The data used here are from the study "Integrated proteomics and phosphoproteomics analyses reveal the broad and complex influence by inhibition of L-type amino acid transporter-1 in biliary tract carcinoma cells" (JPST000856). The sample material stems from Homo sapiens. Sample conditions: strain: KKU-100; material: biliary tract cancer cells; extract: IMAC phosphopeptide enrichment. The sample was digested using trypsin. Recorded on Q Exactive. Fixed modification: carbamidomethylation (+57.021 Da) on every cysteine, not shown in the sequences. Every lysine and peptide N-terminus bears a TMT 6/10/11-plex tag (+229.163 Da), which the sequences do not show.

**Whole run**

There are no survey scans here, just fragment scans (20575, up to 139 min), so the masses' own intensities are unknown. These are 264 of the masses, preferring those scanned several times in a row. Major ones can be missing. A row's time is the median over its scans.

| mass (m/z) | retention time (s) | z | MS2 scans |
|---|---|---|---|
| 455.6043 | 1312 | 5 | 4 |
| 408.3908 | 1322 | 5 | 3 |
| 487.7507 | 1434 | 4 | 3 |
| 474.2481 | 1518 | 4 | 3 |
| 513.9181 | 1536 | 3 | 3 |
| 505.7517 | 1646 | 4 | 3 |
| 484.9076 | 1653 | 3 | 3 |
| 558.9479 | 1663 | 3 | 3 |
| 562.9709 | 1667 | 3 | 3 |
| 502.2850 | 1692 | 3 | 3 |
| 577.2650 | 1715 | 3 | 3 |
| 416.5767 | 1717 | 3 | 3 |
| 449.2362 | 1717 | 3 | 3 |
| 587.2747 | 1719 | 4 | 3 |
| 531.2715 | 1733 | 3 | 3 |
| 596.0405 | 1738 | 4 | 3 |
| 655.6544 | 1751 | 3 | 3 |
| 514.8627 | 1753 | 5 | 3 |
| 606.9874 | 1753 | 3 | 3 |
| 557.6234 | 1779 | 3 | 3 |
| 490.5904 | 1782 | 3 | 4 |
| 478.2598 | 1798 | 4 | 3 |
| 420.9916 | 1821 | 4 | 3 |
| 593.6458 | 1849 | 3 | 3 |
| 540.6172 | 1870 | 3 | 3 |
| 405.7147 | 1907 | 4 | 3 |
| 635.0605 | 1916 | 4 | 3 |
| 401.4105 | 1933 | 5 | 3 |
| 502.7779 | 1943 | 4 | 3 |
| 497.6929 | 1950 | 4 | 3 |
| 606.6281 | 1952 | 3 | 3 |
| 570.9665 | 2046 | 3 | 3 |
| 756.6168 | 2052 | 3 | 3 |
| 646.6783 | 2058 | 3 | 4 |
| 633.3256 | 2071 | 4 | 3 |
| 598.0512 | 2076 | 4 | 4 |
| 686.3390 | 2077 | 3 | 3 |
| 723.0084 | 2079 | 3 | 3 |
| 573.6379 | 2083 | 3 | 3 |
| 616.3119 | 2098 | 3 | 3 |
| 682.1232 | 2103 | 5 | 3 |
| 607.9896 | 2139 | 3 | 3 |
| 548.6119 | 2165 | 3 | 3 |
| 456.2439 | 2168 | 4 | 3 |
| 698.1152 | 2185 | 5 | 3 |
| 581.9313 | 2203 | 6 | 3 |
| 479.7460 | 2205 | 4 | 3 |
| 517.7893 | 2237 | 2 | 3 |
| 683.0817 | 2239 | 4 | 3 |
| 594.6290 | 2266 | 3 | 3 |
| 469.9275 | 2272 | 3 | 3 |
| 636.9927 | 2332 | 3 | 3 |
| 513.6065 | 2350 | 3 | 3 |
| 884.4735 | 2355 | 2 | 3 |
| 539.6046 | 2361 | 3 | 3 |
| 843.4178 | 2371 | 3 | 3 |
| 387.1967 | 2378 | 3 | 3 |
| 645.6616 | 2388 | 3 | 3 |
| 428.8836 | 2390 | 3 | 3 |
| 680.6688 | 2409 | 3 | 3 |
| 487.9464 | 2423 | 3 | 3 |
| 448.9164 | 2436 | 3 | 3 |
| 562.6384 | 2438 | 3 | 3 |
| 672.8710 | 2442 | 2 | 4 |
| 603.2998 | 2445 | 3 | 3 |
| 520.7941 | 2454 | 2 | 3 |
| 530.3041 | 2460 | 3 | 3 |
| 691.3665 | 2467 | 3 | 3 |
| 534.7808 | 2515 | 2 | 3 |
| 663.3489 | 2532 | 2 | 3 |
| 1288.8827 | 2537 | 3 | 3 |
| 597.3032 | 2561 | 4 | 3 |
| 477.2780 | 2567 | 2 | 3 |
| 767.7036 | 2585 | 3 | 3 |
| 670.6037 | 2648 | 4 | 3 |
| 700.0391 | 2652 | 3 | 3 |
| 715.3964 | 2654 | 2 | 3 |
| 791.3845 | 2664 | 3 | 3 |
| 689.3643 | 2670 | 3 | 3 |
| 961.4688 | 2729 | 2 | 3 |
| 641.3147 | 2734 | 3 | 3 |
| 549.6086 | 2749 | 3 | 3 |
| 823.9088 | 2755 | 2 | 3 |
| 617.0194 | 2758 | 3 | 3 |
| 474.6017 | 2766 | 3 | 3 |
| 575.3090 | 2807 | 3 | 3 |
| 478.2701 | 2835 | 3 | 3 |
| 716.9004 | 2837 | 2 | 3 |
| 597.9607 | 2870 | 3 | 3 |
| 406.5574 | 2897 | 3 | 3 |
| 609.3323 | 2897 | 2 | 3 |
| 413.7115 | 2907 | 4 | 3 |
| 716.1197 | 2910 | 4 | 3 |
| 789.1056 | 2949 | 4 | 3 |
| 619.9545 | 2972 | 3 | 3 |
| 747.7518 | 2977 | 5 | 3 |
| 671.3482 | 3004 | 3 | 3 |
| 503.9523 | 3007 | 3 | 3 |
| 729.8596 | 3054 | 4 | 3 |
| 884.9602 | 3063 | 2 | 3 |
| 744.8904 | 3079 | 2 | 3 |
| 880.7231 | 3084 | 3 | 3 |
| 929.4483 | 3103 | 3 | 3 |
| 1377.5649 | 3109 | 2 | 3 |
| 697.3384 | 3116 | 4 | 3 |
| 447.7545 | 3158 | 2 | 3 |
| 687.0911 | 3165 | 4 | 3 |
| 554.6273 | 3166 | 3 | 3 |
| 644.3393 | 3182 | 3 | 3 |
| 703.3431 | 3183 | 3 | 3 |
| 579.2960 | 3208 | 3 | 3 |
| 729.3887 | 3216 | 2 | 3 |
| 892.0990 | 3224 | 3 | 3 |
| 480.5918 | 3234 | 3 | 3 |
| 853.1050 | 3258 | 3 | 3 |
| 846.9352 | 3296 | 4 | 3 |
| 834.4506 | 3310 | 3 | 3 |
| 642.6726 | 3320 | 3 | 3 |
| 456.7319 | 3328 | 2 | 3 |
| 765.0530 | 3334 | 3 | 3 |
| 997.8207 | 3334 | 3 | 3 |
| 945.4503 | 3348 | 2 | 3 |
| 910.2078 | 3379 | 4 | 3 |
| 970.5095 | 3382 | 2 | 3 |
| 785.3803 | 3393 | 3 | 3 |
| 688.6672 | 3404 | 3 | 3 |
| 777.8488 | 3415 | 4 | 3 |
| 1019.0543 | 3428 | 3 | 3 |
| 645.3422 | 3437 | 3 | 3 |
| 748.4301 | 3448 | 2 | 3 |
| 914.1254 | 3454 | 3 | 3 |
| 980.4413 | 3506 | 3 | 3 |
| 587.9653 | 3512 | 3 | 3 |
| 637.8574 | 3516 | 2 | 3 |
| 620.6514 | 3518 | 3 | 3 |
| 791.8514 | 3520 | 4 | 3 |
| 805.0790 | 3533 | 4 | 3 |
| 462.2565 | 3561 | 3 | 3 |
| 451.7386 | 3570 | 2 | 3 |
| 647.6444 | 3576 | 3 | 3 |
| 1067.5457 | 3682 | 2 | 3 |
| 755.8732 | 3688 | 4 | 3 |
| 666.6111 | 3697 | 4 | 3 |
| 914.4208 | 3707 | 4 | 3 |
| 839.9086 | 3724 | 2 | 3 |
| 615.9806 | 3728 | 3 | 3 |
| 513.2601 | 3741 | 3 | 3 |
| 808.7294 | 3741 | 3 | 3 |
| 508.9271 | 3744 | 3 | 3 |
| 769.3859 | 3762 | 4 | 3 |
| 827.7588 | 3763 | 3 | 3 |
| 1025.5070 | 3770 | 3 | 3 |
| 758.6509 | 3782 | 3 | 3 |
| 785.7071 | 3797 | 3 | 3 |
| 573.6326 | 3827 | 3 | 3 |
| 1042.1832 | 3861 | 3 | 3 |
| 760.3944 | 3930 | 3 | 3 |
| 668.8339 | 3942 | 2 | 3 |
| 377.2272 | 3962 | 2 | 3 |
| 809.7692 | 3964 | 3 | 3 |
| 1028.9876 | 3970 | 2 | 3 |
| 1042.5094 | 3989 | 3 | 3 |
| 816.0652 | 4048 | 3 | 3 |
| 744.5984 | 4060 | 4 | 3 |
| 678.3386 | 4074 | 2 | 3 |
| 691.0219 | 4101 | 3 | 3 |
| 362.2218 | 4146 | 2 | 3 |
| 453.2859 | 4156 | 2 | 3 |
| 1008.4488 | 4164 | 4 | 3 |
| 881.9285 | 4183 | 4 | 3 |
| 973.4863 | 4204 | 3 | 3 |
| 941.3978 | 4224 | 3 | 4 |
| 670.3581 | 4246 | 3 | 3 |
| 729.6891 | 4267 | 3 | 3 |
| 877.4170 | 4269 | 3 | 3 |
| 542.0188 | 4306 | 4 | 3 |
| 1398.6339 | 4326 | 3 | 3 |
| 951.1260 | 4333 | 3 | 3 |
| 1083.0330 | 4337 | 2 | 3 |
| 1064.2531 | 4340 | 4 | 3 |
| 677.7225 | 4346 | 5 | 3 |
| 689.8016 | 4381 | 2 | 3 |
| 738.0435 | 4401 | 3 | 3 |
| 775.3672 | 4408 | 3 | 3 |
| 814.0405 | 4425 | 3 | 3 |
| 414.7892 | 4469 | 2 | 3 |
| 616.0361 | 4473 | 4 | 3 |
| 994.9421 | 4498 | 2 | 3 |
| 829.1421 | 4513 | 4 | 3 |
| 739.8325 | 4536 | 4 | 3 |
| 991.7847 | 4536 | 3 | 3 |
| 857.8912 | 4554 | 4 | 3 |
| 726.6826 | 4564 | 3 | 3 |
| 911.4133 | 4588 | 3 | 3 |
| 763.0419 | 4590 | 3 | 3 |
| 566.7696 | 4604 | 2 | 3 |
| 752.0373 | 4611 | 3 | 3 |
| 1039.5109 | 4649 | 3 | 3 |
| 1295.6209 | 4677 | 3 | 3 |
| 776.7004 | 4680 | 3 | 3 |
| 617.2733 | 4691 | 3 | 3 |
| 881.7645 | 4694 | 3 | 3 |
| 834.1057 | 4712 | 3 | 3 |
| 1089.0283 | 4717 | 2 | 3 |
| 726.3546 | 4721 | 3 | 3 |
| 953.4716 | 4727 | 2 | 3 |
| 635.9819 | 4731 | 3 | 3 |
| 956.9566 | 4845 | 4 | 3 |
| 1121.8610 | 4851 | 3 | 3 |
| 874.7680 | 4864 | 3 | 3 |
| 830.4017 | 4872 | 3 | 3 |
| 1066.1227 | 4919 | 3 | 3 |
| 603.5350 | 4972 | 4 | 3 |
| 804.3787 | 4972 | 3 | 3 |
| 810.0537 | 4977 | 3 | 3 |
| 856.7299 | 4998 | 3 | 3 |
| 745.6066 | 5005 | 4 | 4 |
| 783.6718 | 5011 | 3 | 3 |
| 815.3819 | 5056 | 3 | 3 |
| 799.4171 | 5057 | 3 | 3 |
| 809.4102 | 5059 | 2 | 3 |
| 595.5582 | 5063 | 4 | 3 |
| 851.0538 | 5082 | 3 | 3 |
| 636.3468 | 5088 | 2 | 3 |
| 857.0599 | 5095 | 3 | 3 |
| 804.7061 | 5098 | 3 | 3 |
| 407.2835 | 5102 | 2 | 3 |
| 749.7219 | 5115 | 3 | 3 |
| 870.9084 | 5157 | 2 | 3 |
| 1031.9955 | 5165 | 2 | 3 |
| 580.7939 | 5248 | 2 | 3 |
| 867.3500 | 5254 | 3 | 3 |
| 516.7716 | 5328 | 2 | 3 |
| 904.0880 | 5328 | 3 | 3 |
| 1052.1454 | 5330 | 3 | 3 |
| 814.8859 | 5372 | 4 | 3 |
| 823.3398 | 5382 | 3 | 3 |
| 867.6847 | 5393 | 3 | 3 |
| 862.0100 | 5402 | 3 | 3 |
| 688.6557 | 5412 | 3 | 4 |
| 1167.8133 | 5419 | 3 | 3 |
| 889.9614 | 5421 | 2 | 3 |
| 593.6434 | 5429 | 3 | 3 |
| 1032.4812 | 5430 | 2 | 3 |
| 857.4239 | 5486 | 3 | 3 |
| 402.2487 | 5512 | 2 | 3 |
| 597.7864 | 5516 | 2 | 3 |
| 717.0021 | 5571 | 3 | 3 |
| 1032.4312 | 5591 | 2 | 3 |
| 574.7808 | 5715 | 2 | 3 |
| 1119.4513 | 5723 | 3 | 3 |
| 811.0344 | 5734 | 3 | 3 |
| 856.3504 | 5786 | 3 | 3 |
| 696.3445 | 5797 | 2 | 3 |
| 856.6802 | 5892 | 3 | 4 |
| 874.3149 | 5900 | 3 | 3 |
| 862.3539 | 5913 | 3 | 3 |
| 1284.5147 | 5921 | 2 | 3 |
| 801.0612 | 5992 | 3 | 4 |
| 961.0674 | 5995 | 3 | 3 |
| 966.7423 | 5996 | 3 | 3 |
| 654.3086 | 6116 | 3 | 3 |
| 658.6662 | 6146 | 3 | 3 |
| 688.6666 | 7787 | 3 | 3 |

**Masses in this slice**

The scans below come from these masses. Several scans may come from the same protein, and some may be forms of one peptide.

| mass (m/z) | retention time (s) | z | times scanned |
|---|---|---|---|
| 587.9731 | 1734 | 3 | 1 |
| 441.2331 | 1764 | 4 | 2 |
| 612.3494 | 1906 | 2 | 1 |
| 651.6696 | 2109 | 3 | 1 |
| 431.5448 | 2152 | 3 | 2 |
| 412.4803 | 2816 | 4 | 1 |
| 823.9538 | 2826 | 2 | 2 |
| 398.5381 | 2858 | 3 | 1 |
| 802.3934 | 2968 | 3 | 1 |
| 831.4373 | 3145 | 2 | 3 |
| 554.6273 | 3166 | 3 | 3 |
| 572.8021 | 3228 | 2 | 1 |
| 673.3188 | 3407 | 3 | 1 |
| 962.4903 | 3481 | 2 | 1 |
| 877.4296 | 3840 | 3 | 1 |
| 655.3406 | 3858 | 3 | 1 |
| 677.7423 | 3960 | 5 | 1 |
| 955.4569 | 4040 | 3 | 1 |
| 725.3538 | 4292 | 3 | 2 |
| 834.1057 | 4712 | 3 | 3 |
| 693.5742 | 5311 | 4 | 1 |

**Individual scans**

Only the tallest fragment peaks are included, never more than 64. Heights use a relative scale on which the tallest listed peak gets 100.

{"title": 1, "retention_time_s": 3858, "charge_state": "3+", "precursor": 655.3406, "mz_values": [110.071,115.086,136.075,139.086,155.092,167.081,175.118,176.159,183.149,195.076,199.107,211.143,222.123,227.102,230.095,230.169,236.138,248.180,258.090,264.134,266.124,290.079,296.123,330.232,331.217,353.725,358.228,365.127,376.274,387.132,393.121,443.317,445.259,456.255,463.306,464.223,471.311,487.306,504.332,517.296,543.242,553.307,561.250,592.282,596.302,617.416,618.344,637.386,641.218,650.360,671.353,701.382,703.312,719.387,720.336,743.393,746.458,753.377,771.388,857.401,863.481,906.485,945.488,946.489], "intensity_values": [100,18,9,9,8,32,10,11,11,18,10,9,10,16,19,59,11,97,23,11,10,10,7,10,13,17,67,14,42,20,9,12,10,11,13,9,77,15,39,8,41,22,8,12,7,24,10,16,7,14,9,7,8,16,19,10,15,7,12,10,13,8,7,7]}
Suggested sequence: QLPS(+79.97)PEPCEIQK
Match probability: 0.90
From: Deubiquitinase MYSM1 (MYSM1, Q5VVJ2)
Labelled peaks:
230.169 → intact tag
330.232 → a1
358.228 → b1
376.274 → y1
387.132 → int(EPC)
443.317 → a2
471.311 → b2
487.306 → y2-NH3
504.332 → y2
617.416 → y3
637.386 → b4-H3PO4
746.458 → y4
863.481 → b6-H3PO4
906.485 → y5

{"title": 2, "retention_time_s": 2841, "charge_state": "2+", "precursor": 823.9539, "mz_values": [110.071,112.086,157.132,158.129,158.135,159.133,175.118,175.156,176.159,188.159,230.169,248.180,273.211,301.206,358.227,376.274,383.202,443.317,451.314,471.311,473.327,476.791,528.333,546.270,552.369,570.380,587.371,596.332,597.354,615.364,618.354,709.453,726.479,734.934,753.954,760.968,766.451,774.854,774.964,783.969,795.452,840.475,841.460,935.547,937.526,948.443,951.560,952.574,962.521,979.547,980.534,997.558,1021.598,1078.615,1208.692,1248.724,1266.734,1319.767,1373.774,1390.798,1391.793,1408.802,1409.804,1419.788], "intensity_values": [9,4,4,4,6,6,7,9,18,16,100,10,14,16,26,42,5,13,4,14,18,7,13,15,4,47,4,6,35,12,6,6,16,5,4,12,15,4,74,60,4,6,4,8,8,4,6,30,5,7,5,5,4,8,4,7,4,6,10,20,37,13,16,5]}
Suggested sequence: AGLGS(+79.97)PERPPK
Match probability: 0.99
From: Coiled-coil domain-containing protein 86 (CCDC86, Q9H6F5)
Labelled peaks:
112.086 → imm. R-NH3
230.169 → intact tag
273.211 → a1
301.206 → b1
358.227 → b2
376.274 → y1
383.202 → int(PER)
443.317 → a3
471.311 → b3
473.327 → y2
476.791 → y6++
528.333 → b4
552.369 → y3-H2O
570.380 → y3
597.354 → b5-H3PO4
709.453 → y4-NH3
726.479 → y4
774.964 → prec-H3PO4++
935.547 → y6-NH3
952.574 → y6
979.547 → b8-H3PO4
1021.598 → y7-H3PO4
1078.615 → y8-H3PO4
1248.724 → y10-H3PO4

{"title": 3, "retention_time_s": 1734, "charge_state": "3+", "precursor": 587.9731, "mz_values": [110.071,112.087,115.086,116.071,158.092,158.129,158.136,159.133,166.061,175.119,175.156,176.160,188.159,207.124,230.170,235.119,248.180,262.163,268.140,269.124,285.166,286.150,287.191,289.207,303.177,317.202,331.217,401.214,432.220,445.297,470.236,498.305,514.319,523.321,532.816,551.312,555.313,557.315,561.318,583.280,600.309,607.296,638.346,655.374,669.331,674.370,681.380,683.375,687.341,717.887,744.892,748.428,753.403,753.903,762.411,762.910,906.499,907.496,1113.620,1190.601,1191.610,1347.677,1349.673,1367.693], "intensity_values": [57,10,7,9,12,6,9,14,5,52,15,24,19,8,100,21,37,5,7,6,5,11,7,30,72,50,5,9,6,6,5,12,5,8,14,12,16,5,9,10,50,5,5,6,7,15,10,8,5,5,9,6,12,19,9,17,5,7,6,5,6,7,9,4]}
Suggested sequence: SPHSKS(+79.97)PAEQR
Match probability: 0.99
From: Serine/threonine-protein kinase A-Raf (ARAF, P10398)
Labelled peaks:
110.071 → imm. H
112.087 → imm. R-NH3
158.092 → y1-NH3
175.119 → y1
207.124 → int(PH-CO)
230.170 → intact tag
235.119 → int(PH)
285.166 → y2-H2O
286.150 → y2-NH3
289.207 → a1
303.177 → y2
317.202 → b1
432.220 → y3
445.297 → int(SK)
498.305 → b5++
523.321 → a3
532.816 → b6-H3PO4++
551.312 → b3
555.313 → prec-H3PO4+++
557.315 → y8-H3PO4++
583.280 → y5-NH3
600.309 → y5
638.346 → b4
669.331 → y6-H3PO4
674.370 → y10-H3PO4++
681.380 → b9-H3PO4++
1113.620 → y8-H3PO4

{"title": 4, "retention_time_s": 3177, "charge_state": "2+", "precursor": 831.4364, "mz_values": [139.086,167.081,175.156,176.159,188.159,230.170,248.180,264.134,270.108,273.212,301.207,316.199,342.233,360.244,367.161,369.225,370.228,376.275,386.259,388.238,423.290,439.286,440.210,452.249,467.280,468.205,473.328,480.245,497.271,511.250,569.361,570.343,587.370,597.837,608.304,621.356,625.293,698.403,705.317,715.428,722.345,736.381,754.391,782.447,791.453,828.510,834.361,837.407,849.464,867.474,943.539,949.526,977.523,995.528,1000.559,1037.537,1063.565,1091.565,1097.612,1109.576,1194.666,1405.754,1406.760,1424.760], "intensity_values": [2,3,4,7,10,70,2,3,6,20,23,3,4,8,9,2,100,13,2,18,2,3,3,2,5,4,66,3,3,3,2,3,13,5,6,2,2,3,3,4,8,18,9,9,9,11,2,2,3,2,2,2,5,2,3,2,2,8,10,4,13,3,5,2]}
Suggested sequence: AS(+79.97)PPGDLQNPK
Match probability: 0.99
From: DNA fragmentation factor subunit alpha (DFFA, O00273)
Labelled peaks:
230.170 → intact tag
270.108 → int(PGD)
273.212 → a1
301.207 → b1
367.161 → int(PPGD)
370.228 → b2-H3PO4
376.275 → y1
440.210 → a2
467.280 → b3-H3PO4
468.205 → b2
473.328 → y2
480.245 → int(PPGDL)
511.250 → int(PGDLQ)
569.361 → y3-H2O
570.343 → y3-NH3
587.370 → y3
597.837 → y9++
608.304 → int(PPGDLQ)
621.356 → b5-H3PO4
625.293 → int(PGDLQN)
698.403 → y4-NH3
715.428 → y4
736.381 → b6-H3PO4
782.447 → prec-H3PO4++
828.510 → y5
834.361 → b6
849.464 → b7-H3PO4
943.539 → y6
977.523 → b8-H3PO4
1000.559 → y7
1091.565 → b9-H3PO4
1097.612 → y8
1194.666 → y9

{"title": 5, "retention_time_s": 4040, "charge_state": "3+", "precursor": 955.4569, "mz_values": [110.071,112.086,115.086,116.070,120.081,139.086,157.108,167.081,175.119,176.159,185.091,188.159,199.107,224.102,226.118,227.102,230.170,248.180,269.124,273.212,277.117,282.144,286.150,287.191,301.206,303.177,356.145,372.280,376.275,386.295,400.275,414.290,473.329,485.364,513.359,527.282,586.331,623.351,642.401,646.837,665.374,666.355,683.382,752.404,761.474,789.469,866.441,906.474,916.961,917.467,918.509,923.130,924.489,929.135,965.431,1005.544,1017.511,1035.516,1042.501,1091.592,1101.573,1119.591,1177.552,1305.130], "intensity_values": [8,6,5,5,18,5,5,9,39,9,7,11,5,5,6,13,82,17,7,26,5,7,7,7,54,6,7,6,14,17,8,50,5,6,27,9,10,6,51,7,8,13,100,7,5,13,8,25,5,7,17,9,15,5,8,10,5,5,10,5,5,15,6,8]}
Suggested sequence: ALVEFESNPEETREPGS(+79.97)PPSVQR
Match probability: 0.98
From: Coiled-coil domain-containing protein 86 (CCDC86, Q9H6F5)
Labelled peaks:
112.086 → imm. R-NH3
120.081 → imm. F
157.108 → y1-H2O
167.081 → int(PS-H2O)
175.119 → y1
185.091 → int(PS)
199.107 → int(PE-CO)
227.102 → int(PE)
230.170 → intact tag
273.212 → a1
277.117 → int(EF)
282.144 → int(PPS)
286.150 → y2-NH3
301.206 → b1
303.177 → y2
356.145 → int(PEE)
386.295 → a2
414.290 → b2
485.364 → a3
513.359 → b3
586.331 → y5
642.401 → b4
646.837 → y12-H3PO4++
665.374 → y6-H2O
666.355 → y6-NH3
683.382 → y6
752.404 → y7-H3PO4
761.474 → a5
789.469 → b5
866.441 → b13++
906.474 → y9-H3PO4
918.509 → b6
1005.544 → b7
1035.516 → y10-H3PO4
1042.501 → b17-H3PO4++
1091.592 → a8
1101.573 → b8-H2O
1119.591 → b8

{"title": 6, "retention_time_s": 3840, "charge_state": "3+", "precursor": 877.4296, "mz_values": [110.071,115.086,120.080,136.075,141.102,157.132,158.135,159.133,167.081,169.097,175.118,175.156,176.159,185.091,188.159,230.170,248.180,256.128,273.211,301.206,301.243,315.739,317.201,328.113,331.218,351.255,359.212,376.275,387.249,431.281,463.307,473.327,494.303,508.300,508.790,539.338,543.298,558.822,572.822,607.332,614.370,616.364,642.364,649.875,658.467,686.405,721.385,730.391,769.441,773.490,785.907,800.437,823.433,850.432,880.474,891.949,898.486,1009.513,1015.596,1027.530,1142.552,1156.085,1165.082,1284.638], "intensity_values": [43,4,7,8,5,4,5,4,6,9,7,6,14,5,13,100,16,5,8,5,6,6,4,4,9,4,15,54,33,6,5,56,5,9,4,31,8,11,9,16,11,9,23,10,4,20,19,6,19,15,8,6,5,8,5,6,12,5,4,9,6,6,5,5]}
Suggested sequence: AKDQNES(+79.97)LDEEM(+15.99)FYK
Match probability: 0.99
From: Fermitin family homolog 2 (FERMT2, Q96AC1)
Labelled peaks:
120.080 → imm. F
136.075 → imm. Y
230.170 → intact tag
273.211 → a1
301.206 → b1
376.275 → y1
387.249 → b3++
508.300 → b5++
539.338 → y2
572.822 → b6++
607.332 → b7-H3PO4++
658.467 → b2
686.405 → y3
721.385 → b9-H3PO4++
769.441 → y4-CH4SO
773.490 → b3
785.907 → b10-H3PO4++
850.432 → b11-H3PO4++
898.486 → y5-CH4SO
1015.596 → b5
1027.530 → y6-CH4SO
1142.552 → y7-CH4SO

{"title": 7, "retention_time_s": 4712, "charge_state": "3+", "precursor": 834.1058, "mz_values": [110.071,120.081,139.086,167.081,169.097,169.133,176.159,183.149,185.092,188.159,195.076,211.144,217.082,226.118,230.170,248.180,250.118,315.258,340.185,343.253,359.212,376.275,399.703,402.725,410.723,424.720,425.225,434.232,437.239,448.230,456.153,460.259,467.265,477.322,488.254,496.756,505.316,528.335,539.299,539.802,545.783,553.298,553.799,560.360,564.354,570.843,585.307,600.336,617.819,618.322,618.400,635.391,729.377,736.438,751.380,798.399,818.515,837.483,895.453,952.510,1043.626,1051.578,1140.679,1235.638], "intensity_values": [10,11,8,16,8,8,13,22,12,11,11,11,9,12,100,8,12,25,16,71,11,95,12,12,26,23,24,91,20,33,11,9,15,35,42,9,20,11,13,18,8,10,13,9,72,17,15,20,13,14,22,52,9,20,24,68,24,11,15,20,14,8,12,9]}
Suggested sequence: EEPPS(+79.97)PIEATPPQSLLEK
Match probability: 0.99
From: Lysine-specific demethylase PHF2 (PHF2, O75151)
Labelled peaks:
230.170 → intact tag
340.185 → int(PIE)
359.212 → b1
376.275 → y1
460.259 → a2
488.254 → b2
505.316 → y2
570.843 → y8++
585.307 → b3
618.400 → y3
751.380 → b5-H3PO4
818.515 → y5
1043.626 → y7
1140.679 → y8

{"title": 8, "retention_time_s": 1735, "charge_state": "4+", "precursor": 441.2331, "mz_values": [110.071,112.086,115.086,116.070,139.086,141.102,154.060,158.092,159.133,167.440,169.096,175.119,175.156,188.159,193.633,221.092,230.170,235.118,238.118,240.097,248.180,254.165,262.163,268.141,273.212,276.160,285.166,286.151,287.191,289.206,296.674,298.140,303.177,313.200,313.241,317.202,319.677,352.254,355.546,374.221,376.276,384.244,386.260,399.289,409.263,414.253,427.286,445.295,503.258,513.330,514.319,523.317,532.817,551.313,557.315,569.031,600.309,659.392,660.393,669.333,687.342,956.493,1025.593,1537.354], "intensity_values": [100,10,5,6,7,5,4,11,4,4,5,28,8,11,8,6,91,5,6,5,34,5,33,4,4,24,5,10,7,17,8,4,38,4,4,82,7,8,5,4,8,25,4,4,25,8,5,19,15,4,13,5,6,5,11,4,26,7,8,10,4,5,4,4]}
The same neutral mass as scan 3, in a different charge state and at about the same time. The peaks in common include that scan's b1, b3, y1, y2 and y5.
Suggested sequence: SPHSKS(+79.97)PAEQR
Match probability: 0.70
Competing matches: SPHS(+79.97)KSPAEQR 0.30
The doubt is over which residue is modified.
From: Serine/threonine-protein kinase A-Raf (ARAF, P10398)
Labelled peaks (first sequence):
110.071 → imm. H
112.086 → imm. R-NH3
141.102 → int(PA-CO)
158.092 → y1-NH3
169.096 → int(PA)
175.119 → y1
230.170 → intact tag
235.118 → int(PH)
276.160 → b3++
285.166 → y2-H2O
286.151 → y2-NH3
289.206 → a1
298.140 → int(PAE)
303.177 → y2
317.202 → b1
319.677 → b4++
386.260 → a2
414.253 → b2
427.286 → int(SK-H2O)
445.295 → int(SK)
503.258 → y4
523.317 → a3
532.817 → b6-H3PO4++
551.313 → b3
557.315 → y8-H3PO4++
600.309 → y5
669.333 → y6-H3PO4

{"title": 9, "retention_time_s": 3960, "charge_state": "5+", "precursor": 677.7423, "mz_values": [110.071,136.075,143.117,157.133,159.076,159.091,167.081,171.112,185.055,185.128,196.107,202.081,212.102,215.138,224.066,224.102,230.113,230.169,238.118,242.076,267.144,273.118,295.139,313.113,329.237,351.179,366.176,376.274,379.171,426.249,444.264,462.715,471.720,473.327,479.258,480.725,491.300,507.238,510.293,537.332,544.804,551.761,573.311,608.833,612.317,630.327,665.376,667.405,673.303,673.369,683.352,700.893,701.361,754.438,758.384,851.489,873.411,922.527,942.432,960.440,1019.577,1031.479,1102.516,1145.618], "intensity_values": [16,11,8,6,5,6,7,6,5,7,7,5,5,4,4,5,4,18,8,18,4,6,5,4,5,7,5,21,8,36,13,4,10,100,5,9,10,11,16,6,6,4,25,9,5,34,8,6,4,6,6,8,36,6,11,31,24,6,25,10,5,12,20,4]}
Suggested sequence: VDEGAGDSAAVASGGAQTLALAGS(+79.97)PAPSGHPK
Match probability: 0.99
From: Opioid growth factor receptor (OGFR, Q9NZT2)
Labelled peaks:
110.071 → imm. H
143.117 → int(AV-CO)
157.133 → int(LA-CO)
159.076 → int(SA)
171.112 → int(AV)
185.128 → int(LA)
202.081 → int(SGG)
212.102 → int(QT-H2O)
215.138 → int(TL)
230.113 → int(QT)
230.169 → intact tag
273.118 → int(ASGG)
329.237 → b1
376.274 → y1
379.171 → int(PSGH)
426.249 → y6++
444.264 → b2
473.327 → y2
510.293 → y8++
544.804 → y9-H3PO4++
573.311 → b3
608.833 → y11-H3PO4++
612.317 → b4-H2O
630.327 → b4
665.376 → y12-H3PO4++
667.405 → y4
673.369 → a5
683.352 → b5-H2O
700.893 → y13-H3PO4++
701.361 → b5
754.438 → y5
758.384 → b6
851.489 → y6
873.411 → b7
922.527 → y7
942.432 → b8-H2O
960.440 → b8
1019.577 → y8
1031.479 → b9
1102.516 → b10
1145.618 → y10-H3PO4

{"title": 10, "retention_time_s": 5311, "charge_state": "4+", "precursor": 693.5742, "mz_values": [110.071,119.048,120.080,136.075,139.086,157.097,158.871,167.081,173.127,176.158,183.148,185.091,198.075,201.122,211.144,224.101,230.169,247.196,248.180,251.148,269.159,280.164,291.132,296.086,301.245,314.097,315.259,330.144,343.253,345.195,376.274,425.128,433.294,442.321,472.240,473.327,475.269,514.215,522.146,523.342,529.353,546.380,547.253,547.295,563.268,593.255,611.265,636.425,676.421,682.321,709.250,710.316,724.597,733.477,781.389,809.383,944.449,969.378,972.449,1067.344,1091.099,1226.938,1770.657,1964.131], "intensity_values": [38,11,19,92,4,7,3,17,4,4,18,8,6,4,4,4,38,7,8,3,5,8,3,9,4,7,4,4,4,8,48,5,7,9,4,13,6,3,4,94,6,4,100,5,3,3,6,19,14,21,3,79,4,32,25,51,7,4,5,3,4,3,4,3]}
Suggested sequence: DSDYVYPS(+79.97)LESDEDNPIFK
Match probability: 0.60
Competing matches: DSDYVYPSLES(+79.97)DEDNPIFK 0.35
The doubt is over which residue is modified.
From: Lysine-specific demethylase PHF2 (PHF2, O75151)
Labelled peaks (first sequence):
120.080 → imm. F
136.075 → imm. Y
183.148 → int(PI-CO)
211.144 → int(PI)
230.169 → intact tag
345.195 → b1
376.274 → y1
523.342 → y2
547.253 → b3
636.425 → y3
682.321 → a4
710.316 → b4
733.477 → y4
781.389 → a5
809.383 → b5
944.449 → a6
972.449 → b6

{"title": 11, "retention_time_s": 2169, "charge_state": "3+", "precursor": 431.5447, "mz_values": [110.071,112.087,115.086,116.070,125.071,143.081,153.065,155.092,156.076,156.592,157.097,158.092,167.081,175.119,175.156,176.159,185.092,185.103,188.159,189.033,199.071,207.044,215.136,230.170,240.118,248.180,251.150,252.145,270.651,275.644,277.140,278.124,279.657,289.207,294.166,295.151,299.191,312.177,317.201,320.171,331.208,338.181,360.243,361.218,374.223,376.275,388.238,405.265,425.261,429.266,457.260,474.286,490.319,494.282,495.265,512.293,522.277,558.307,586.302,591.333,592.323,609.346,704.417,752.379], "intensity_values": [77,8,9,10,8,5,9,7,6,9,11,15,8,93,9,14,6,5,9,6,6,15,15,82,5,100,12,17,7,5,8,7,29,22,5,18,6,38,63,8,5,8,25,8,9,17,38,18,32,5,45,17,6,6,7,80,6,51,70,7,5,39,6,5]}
Suggested sequence: SAS(+79.97)EPSLHR
Match probability: 0.99
From: Serine/threonine-protein kinase A-Raf (ARAF, P10398) (or a close relative)
Labelled peaks:
110.071 → imm. H
112.087 → imm. R-NH3
156.592 → y2++
157.097 → int(PS-CO)
158.092 → y1-NH3
167.081 → int(PS-H2O)
175.119 → y1
185.092 → int(PS)
230.170 → intact tag
251.150 → int(LH)
289.207 → a1
294.166 → y2-H2O
295.151 → y2-NH3
312.177 → y2
317.201 → b1
320.171 → int(SLH-H2O)
338.181 → int(SLH)
360.243 → a2
388.238 → b2
425.261 → y3
457.260 → b3-H3PO4
494.282 → y4-H2O
495.265 → y4-NH3
512.293 → y4
586.302 → b4-H3PO4
591.333 → y5-H2O
592.323 → y5-NH3
609.346 → y5

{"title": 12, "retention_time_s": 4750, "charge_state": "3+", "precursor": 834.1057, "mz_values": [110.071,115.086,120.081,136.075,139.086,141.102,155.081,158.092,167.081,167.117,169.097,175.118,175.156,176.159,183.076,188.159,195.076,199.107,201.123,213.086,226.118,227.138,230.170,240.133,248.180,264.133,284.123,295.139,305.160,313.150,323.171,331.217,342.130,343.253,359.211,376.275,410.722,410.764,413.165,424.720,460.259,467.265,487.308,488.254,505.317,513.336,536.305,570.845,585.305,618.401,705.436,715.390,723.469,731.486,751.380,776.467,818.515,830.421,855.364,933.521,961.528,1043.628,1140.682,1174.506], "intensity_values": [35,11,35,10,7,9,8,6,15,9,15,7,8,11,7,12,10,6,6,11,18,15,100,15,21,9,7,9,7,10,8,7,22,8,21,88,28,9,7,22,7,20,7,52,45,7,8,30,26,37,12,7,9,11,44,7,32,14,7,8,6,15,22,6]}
Same precursor as scan 7. The peaks in common include that scan's b3, y1, y2, y3, y5, y7, y8 and y8++.
Suggested sequence: EEPPS(+79.97)PIEATPPQSLLEK
Match probability: 0.99
From: Lysine-specific demethylase PHF2 (PHF2, O75151)
Labelled peaks:
199.107 → int(TP)
201.123 → int(SL)
226.118 → int(PQ)
230.170 → intact tag
295.139 → int(PQS-H2O)
313.150 → int(PQS)
323.171 → int(PPQ)
331.217 → a1
359.211 → b1
376.275 → y1
460.259 → a2
487.308 → y2-H2O
488.254 → b2
505.317 → y2
570.845 → y8++
585.305 → b3
618.401 → y3
731.486 → y4
751.380 → b5-H3PO4
818.515 → y5
1043.628 → y7
1140.682 → y8

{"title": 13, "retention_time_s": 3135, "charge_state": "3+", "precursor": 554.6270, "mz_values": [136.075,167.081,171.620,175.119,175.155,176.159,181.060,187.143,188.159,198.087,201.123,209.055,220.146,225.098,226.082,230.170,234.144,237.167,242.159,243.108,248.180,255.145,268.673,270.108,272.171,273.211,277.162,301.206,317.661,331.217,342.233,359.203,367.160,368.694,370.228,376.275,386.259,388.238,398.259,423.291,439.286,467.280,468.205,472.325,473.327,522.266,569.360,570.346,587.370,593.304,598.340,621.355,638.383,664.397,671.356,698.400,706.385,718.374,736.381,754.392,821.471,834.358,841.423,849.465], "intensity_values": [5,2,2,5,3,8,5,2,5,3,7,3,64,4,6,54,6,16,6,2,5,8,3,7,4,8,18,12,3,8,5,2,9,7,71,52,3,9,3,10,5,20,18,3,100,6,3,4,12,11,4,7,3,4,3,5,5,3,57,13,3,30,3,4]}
Same neutral mass as scan 4, at another charge. The peaks in common include scan 4's b1, b2, b6, y1, y2 and y3.
Suggested sequence: AS(+79.97)PPGDLQNPK
Match probability: 0.99
From: DNA fragmentation factor subunit alpha (DFFA, O00273)
Labelled peaks:
230.170 → intact tag
237.167 → y2++
243.108 → int(QN)
270.108 → int(PGD)
273.211 → a1
301.206 → b1
367.160 → int(PPGD)
370.228 → b2-H3PO4
376.275 → y1
467.280 → b3-H3PO4
468.205 → b2
473.327 → y2
569.360 → y3-H2O
570.346 → y3-NH3
587.370 → y3
621.355 → b5-H3PO4
698.400 → y4-NH3
736.381 → b6-H3PO4
834.358 → b6
849.465 → b7-H3PO4

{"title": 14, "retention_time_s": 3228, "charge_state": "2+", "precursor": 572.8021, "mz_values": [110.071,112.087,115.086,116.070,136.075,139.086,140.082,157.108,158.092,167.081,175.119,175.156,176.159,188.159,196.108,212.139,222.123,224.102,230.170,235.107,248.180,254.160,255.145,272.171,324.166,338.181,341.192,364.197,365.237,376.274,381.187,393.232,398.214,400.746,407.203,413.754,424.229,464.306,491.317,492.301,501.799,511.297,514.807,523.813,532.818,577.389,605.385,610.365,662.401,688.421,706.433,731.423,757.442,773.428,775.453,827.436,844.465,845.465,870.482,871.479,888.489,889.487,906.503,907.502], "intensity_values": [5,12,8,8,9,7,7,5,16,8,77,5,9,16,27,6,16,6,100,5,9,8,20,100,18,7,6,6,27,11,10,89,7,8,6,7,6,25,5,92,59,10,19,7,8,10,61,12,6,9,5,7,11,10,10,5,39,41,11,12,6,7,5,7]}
Suggested sequence: YVLTS(+79.97)PR
Match probability: 0.99
From: Coiled-coil domain-containing protein 177 (CCDC177, Q9NQR7)
Labelled peaks:
112.087 → imm. R-NH3
136.075 → imm. Y
157.108 → y1-H2O
158.092 → y1-NH3
175.119 → y1
230.170 → intact tag
254.160 → y2-H2O
255.145 → y2-NH3
272.171 → y2
341.192 → y3-H3PO4
365.237 → a1
393.232 → b1
464.306 → a2
492.301 → b2
523.813 → prec-H3PO4++
577.389 → a3
605.385 → b3
688.421 → b4-H2O
706.433 → b4
775.453 → b5-H3PO4

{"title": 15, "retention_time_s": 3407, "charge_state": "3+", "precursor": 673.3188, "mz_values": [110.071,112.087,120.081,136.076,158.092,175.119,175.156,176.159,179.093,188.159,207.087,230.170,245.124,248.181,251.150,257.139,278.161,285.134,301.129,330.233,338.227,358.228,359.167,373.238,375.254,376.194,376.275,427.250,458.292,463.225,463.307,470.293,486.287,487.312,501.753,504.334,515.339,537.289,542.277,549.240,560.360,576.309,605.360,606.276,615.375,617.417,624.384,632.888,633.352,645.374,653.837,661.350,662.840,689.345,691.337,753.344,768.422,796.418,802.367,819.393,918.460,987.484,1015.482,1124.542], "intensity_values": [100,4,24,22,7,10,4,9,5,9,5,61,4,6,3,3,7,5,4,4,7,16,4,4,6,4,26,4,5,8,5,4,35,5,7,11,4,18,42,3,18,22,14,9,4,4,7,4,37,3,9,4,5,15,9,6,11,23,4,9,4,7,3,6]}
Suggested sequence: QQFYHS(+79.97)VQDLSGGSR
Match probability: 0.99
From: Serine/threonine-protein kinase A-Raf (ARAF, P10398)
Labelled peaks:
110.071 → imm. H
112.087 → imm. R-NH3
120.081 → imm. F
136.076 → imm. Y
158.092 → y1-NH3
175.119 → y1
230.170 → intact tag
245.124 → y2-NH3
301.129 → int(YH)
330.233 → a1
358.228 → b1
359.167 → y4-NH3
376.194 → y4
458.292 → a2
463.225 → y5
486.287 → b2
501.753 → b6-H3PO4++
576.309 → y6
605.360 → a3
633.352 → b3
691.337 → y7
768.422 → a4
796.418 → b4
802.367 → y8-NH3
819.393 → y8
918.460 → y9
987.484 → y10-H3PO4
1124.542 → y11-H3PO4

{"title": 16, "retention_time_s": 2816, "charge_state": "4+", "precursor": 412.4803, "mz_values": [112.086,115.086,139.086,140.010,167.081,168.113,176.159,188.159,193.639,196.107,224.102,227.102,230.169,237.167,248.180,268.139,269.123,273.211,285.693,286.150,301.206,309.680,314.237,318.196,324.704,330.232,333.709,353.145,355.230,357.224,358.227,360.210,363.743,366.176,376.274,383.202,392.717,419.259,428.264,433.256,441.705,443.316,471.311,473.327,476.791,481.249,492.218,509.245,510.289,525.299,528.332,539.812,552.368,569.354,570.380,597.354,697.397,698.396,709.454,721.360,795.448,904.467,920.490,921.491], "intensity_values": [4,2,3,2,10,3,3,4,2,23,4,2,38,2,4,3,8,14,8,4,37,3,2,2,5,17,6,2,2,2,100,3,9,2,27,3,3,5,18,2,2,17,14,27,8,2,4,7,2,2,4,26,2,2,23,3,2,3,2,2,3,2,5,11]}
Same neutral mass as scan 2, in a different charge state and at about the same time. Shared peaks include scan 2's b1, b2, b3, b4, y1, y2, y3 and y6++.
Suggested sequence: AGLGS(+79.97)PERPPK
Match probability: 0.99
From: Coiled-coil domain-containing protein 86 (CCDC86, Q9H6F5)
Labelled peaks:
112.086 → imm. R-NH3
227.102 → int(PE)
230.169 → intact tag
237.167 → y2++
268.139 → int(ER-H2O)
273.211 → a1
285.693 → y3++
286.150 → int(ER)
301.206 → b1
318.196 → y6+++
330.232 → a2
355.230 → y4-NH3++
358.227 → b2
363.743 → y4++
376.274 → y1
383.202 → int(PER)
419.259 → y5-H2O++
428.264 → y5++
443.316 → a3
471.311 → b3
473.327 → y2
476.791 → y6++
528.332 → b4
539.812 → y8-H3PO4++
552.368 → y3-H2O
570.380 → y3
597.354 → b5-H3PO4
709.454 → y4-NH3

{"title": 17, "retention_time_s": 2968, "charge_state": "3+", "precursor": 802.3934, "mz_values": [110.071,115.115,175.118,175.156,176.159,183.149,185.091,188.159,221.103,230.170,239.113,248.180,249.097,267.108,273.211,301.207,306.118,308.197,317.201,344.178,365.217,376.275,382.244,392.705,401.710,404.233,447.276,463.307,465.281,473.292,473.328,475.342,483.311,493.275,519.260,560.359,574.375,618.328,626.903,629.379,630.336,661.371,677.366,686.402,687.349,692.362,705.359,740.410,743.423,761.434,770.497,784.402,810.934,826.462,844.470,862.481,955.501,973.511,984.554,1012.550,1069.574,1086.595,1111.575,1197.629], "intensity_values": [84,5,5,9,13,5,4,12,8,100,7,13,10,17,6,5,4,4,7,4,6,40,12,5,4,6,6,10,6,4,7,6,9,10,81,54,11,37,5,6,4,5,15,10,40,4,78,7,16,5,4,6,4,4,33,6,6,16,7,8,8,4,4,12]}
Suggested sequence: SSDVSPPLGQHETGGS(+79.97)PSK
Match probability: 0.95
From: Serine/threonine-protein kinase Nek1 (NEK1, Q96PY6)
Labelled peaks:
110.071 → imm. H
185.091 → int(SP)
230.170 → intact tag
239.113 → int(HE-CO)
249.097 → int(HE-H2O)
267.108 → int(HE)
308.197 → int(PPL)
317.201 → b1
365.217 → int(PPLG)
376.275 → y1
404.233 → b2
463.307 → y2
493.275 → int(PPLGQ)
519.260 → b3
560.359 → y3
618.328 → b4
629.379 → y4-H3PO4
630.336 → int(PPLGQH)
677.366 → a5
686.402 → y5-H3PO4
687.349 → b5-H2O
705.359 → b5
743.423 → y6-H3PO4
784.402 → b6-H2O
844.470 → y7-H3PO4
973.511 → y8-H3PO4
984.554 → a8
1012.550 → b8
1069.574 → b9
1197.629 → b10

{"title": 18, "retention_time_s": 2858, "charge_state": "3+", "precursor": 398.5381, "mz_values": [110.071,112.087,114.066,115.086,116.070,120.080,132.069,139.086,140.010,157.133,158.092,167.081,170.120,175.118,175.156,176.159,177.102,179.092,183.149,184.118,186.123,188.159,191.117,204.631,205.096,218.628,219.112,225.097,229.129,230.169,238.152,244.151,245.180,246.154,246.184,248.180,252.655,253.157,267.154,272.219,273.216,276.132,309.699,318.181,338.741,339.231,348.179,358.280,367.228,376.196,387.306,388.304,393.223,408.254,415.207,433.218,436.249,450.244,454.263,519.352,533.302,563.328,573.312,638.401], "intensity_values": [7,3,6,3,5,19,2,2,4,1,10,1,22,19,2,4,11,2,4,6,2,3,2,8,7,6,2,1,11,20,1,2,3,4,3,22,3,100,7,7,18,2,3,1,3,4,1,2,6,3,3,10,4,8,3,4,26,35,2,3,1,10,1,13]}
Suggested sequence: HS(+79.97)PLGFAR
Match probability: 0.99
From: Protocadherin Fat 4 (FAT4, Q6V0I7)
Labelled peaks:
110.071 → imm. H
112.087 → imm. R-NH3
120.080 → imm. F
158.092 → y1-NH3
175.118 → y1
184.118 → b1++
218.628 → b2-H3PO4++
229.129 → y2-NH3
230.169 → intact tag
246.154 → y2
267.154 → b3-H3PO4++
276.132 → int(GFA)
318.181 → int(LGF)
339.231 → a1
367.228 → b1
376.196 → y3-NH3
393.223 → y3
433.218 → y4-NH3
436.249 → b2-H3PO4
450.244 → y4
533.302 → b3-H3PO4
563.328 → y5

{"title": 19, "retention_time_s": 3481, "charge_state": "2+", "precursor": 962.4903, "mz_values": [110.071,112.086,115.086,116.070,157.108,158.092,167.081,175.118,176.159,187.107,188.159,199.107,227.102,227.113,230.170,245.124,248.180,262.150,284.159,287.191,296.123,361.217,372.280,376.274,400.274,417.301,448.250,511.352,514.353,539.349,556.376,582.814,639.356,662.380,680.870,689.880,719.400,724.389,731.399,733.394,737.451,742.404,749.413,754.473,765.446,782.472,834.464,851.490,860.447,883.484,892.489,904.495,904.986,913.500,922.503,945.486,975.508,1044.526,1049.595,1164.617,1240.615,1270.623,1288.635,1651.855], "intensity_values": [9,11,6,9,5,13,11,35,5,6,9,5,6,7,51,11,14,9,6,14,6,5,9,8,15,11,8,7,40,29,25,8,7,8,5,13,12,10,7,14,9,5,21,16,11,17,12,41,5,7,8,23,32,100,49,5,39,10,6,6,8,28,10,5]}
Suggested sequence: GLRPES(+79.97)PESLTSVSR
Match probability: 0.99
From: Coiled-coil domain-containing protein 86 (CCDC86, Q9H6F5)
Labelled peaks:
112.086 → imm. R-NH3
157.108 → y1-H2O
158.092 → y1-NH3
175.118 → y1
187.107 → int(SV)
199.107 → int(PE-CO)
227.102 → int(PE)
230.170 → intact tag
245.124 → y2-NH3
262.150 → y2
287.191 → b1
361.217 → y3
372.280 → a2
400.274 → b2
448.250 → y4
539.349 → b3-NH3
556.376 → b3
582.814 → b9-H3PO4++
639.356 → b10-H3PO4++
662.380 → y6
689.880 → b11-H3PO4++
731.399 → y7-H2O
733.394 → b12-H3PO4++
749.413 → y7
754.473 → a5
765.446 → b5-NH3
782.472 → b5
851.490 → b6-H3PO4
860.447 → y8-H2O
913.500 → prec-H3PO4++
975.508 → y9
1044.526 → y10-H3PO4
1164.617 → b9-H3PO4
1270.623 → y12-H3PO4

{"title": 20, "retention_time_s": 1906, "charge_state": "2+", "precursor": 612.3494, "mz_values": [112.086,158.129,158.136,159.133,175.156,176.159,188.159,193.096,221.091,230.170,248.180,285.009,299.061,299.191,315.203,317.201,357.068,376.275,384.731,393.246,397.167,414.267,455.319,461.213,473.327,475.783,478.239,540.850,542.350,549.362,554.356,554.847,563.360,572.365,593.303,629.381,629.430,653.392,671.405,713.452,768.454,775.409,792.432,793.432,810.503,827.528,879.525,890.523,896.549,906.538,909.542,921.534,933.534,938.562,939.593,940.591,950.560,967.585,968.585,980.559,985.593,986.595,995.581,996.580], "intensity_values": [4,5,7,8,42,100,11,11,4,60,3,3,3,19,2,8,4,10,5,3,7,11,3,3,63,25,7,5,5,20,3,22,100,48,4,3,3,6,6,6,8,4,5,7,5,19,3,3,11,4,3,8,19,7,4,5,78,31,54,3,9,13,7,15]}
Suggested sequence: unidentified

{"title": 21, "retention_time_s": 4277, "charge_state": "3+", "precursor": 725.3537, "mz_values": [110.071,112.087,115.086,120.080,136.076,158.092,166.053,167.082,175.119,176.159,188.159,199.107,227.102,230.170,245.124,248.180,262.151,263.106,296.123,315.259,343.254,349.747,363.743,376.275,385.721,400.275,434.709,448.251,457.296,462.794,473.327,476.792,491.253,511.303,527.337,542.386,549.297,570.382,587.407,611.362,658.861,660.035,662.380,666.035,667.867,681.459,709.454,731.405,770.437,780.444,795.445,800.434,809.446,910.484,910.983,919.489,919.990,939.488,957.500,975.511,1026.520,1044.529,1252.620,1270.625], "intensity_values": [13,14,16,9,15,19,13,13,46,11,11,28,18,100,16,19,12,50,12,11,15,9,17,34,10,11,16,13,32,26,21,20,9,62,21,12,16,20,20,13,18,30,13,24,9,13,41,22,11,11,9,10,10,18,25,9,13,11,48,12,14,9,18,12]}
Relative to scan 19, the neutral mass is about 250.07 Da heavier. Recurring here: that scan's y1, y2, y4 and y6.
Suggested sequence: LGGLRPES(+79.97)PES(+79.97)LTSVSR
Match probability: 0.98
From: Coiled-coil domain-containing protein 86 (CCDC86, Q9H6F5)
Labelled peaks:
112.087 → imm. R-NH3
158.092 → y1-NH3
175.119 → y1
230.170 → intact tag
245.124 → y2-NH3
262.151 → y2
315.259 → a1
343.254 → b1
363.743 → b5++
400.275 → b2
448.251 → y4
457.296 → b3
476.792 → b7++
511.303 → b8-H3PO4++
542.386 → a4
549.297 → y5
570.382 → b4
662.380 → y6
709.454 → b5-NH3
731.405 → y7-H3PO4
957.500 → y9-H3PO4

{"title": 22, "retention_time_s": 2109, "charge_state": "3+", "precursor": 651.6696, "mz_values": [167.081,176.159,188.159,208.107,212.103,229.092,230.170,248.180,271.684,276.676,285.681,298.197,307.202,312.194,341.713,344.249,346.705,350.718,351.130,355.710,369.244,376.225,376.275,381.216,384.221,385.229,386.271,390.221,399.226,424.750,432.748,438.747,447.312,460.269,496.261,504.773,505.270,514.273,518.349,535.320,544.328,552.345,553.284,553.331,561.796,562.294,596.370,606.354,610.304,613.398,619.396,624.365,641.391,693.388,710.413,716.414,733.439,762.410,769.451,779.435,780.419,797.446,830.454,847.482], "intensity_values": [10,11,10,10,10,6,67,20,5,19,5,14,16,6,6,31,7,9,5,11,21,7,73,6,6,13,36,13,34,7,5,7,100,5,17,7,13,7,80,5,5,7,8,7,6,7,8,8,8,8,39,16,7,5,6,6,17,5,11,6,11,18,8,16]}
Suggested sequence: RPSAS(+79.97)SPNNNTAAK
Match probability: 0.55
Competing matches: RPSASS(+79.97)PNNNTAAK 0.30; RPS(+79.97)ASSPNNNTAAK 0.15
The doubt is over which residue is modified.
From: Lysine-specific demethylase PHF2 (PHF2, O75151)
Labelled peaks (first sequence):
212.103 → int(PN)
229.092 → int(NN)
230.170 → intact tag
276.676 → b3-H2O++
285.681 → b3++
312.194 → b4-H2O++
355.710 → b5-H3PO4++
376.275 → y1
386.271 → b1
399.226 → b6-H3PO4++
447.312 → y2
504.773 → b8-H3PO4++
518.349 → y3
552.345 → b3-H2O
553.331 → b3-NH3
561.796 → b9-H3PO4++
562.294 → b9-H3PO4++ isotope
613.398 → a4
619.396 → y4
624.365 → b4-NH3
641.391 → b4
710.413 → b5-H3PO4
716.414 → y5-NH3
733.439 → y5
797.446 → b6-H3PO4
830.454 → y6-NH3
847.482 → y6

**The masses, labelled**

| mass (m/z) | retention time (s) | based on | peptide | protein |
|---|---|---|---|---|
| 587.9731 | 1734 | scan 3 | SPHSKS(+79.97)PAEQR | ARAF |
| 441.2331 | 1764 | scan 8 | SPHSKS(+79.97)PAEQR (site uncertain) | ARAF |
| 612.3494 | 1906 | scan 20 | unknown | - |
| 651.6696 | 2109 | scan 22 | RPSAS(+79.97)SPNNNTAAK (site uncertain) | PHF2 |
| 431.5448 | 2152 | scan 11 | SAS(+79.97)EPSLHR | ARAF (or a close relative) |
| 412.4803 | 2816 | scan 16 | AGLGS(+79.97)PERPPK | CCDC86 |
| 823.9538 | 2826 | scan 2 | AGLGS(+79.97)PERPPK | CCDC86 |
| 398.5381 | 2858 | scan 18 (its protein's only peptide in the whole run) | HS(+79.97)PLGFAR | FAT4 (rests on one peptide) |
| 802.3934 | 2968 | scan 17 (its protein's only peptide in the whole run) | SSDVSPPLGQHETGGS(+79.97)PSK | NEK1 (rests on one peptide) |
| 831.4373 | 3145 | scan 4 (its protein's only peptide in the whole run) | AS(+79.97)PPGDLQNPK | DFFA (rests on one peptide) |
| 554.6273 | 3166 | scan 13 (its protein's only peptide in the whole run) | AS(+79.97)PPGDLQNPK | DFFA (rests on one peptide) |
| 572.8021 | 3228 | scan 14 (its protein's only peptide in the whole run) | YVLTS(+79.97)PR | CCDC177 (rests on one peptide) |
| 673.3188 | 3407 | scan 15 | QQFYHS(+79.97)VQDLSGGSR | ARAF |
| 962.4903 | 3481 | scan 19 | GLRPES(+79.97)PESLTSVSR | CCDC86 |
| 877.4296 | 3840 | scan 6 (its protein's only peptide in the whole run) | AKDQNES(+79.97)LDEEM(+15.99)FYK | FERMT2 (rests on one peptide) |
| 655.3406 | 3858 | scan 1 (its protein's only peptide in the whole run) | QLPS(+79.97)PEPCEIQK | MYSM1 (rests on one peptide) |
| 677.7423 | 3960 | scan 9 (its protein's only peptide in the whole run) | VDEGAGDSAAVASGGAQTLALAGS(+79.97)PAPSGHPK | OGFR (rests on one peptide) |
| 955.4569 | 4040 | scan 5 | ALVEFESNPEETREPGS(+79.97)PPSVQR | CCDC86 |
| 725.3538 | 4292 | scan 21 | LGGLRPES(+79.97)PES(+79.97)LTSVSR | CCDC86 |
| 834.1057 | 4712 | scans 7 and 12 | EEPPS(+79.97)PIEATPPQSLLEK | PHF2 |
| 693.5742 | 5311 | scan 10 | DSDYVYPS(+79.97)LESDEDNPIFK (site uncertain) | PHF2 |

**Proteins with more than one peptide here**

- Scans 2, 5, 16, 19 and 21: 4 peptides of Coiled-coil domain-containing protein 86 (CCDC86, Q9H6F5). These scans cover residues 11-27 and 31-64 of its 360 residues.
- Scans 3, 8, 11 and 15: 3 peptides of Serine/threonine-protein kinase A-Raf (ARAF, P10398). These scans cover residues 152-166, 269-279 and 580-588 of its 606 residues. 1 of the peptides could also come from a close relative.
- Scans 7, 10, 12 and 22: 3 peptides of Lysine-specific demethylase PHF2 (PHF2, O75151). These scans cover residues 470-487, 872-890 and 1054-1067 of its 1096 residues.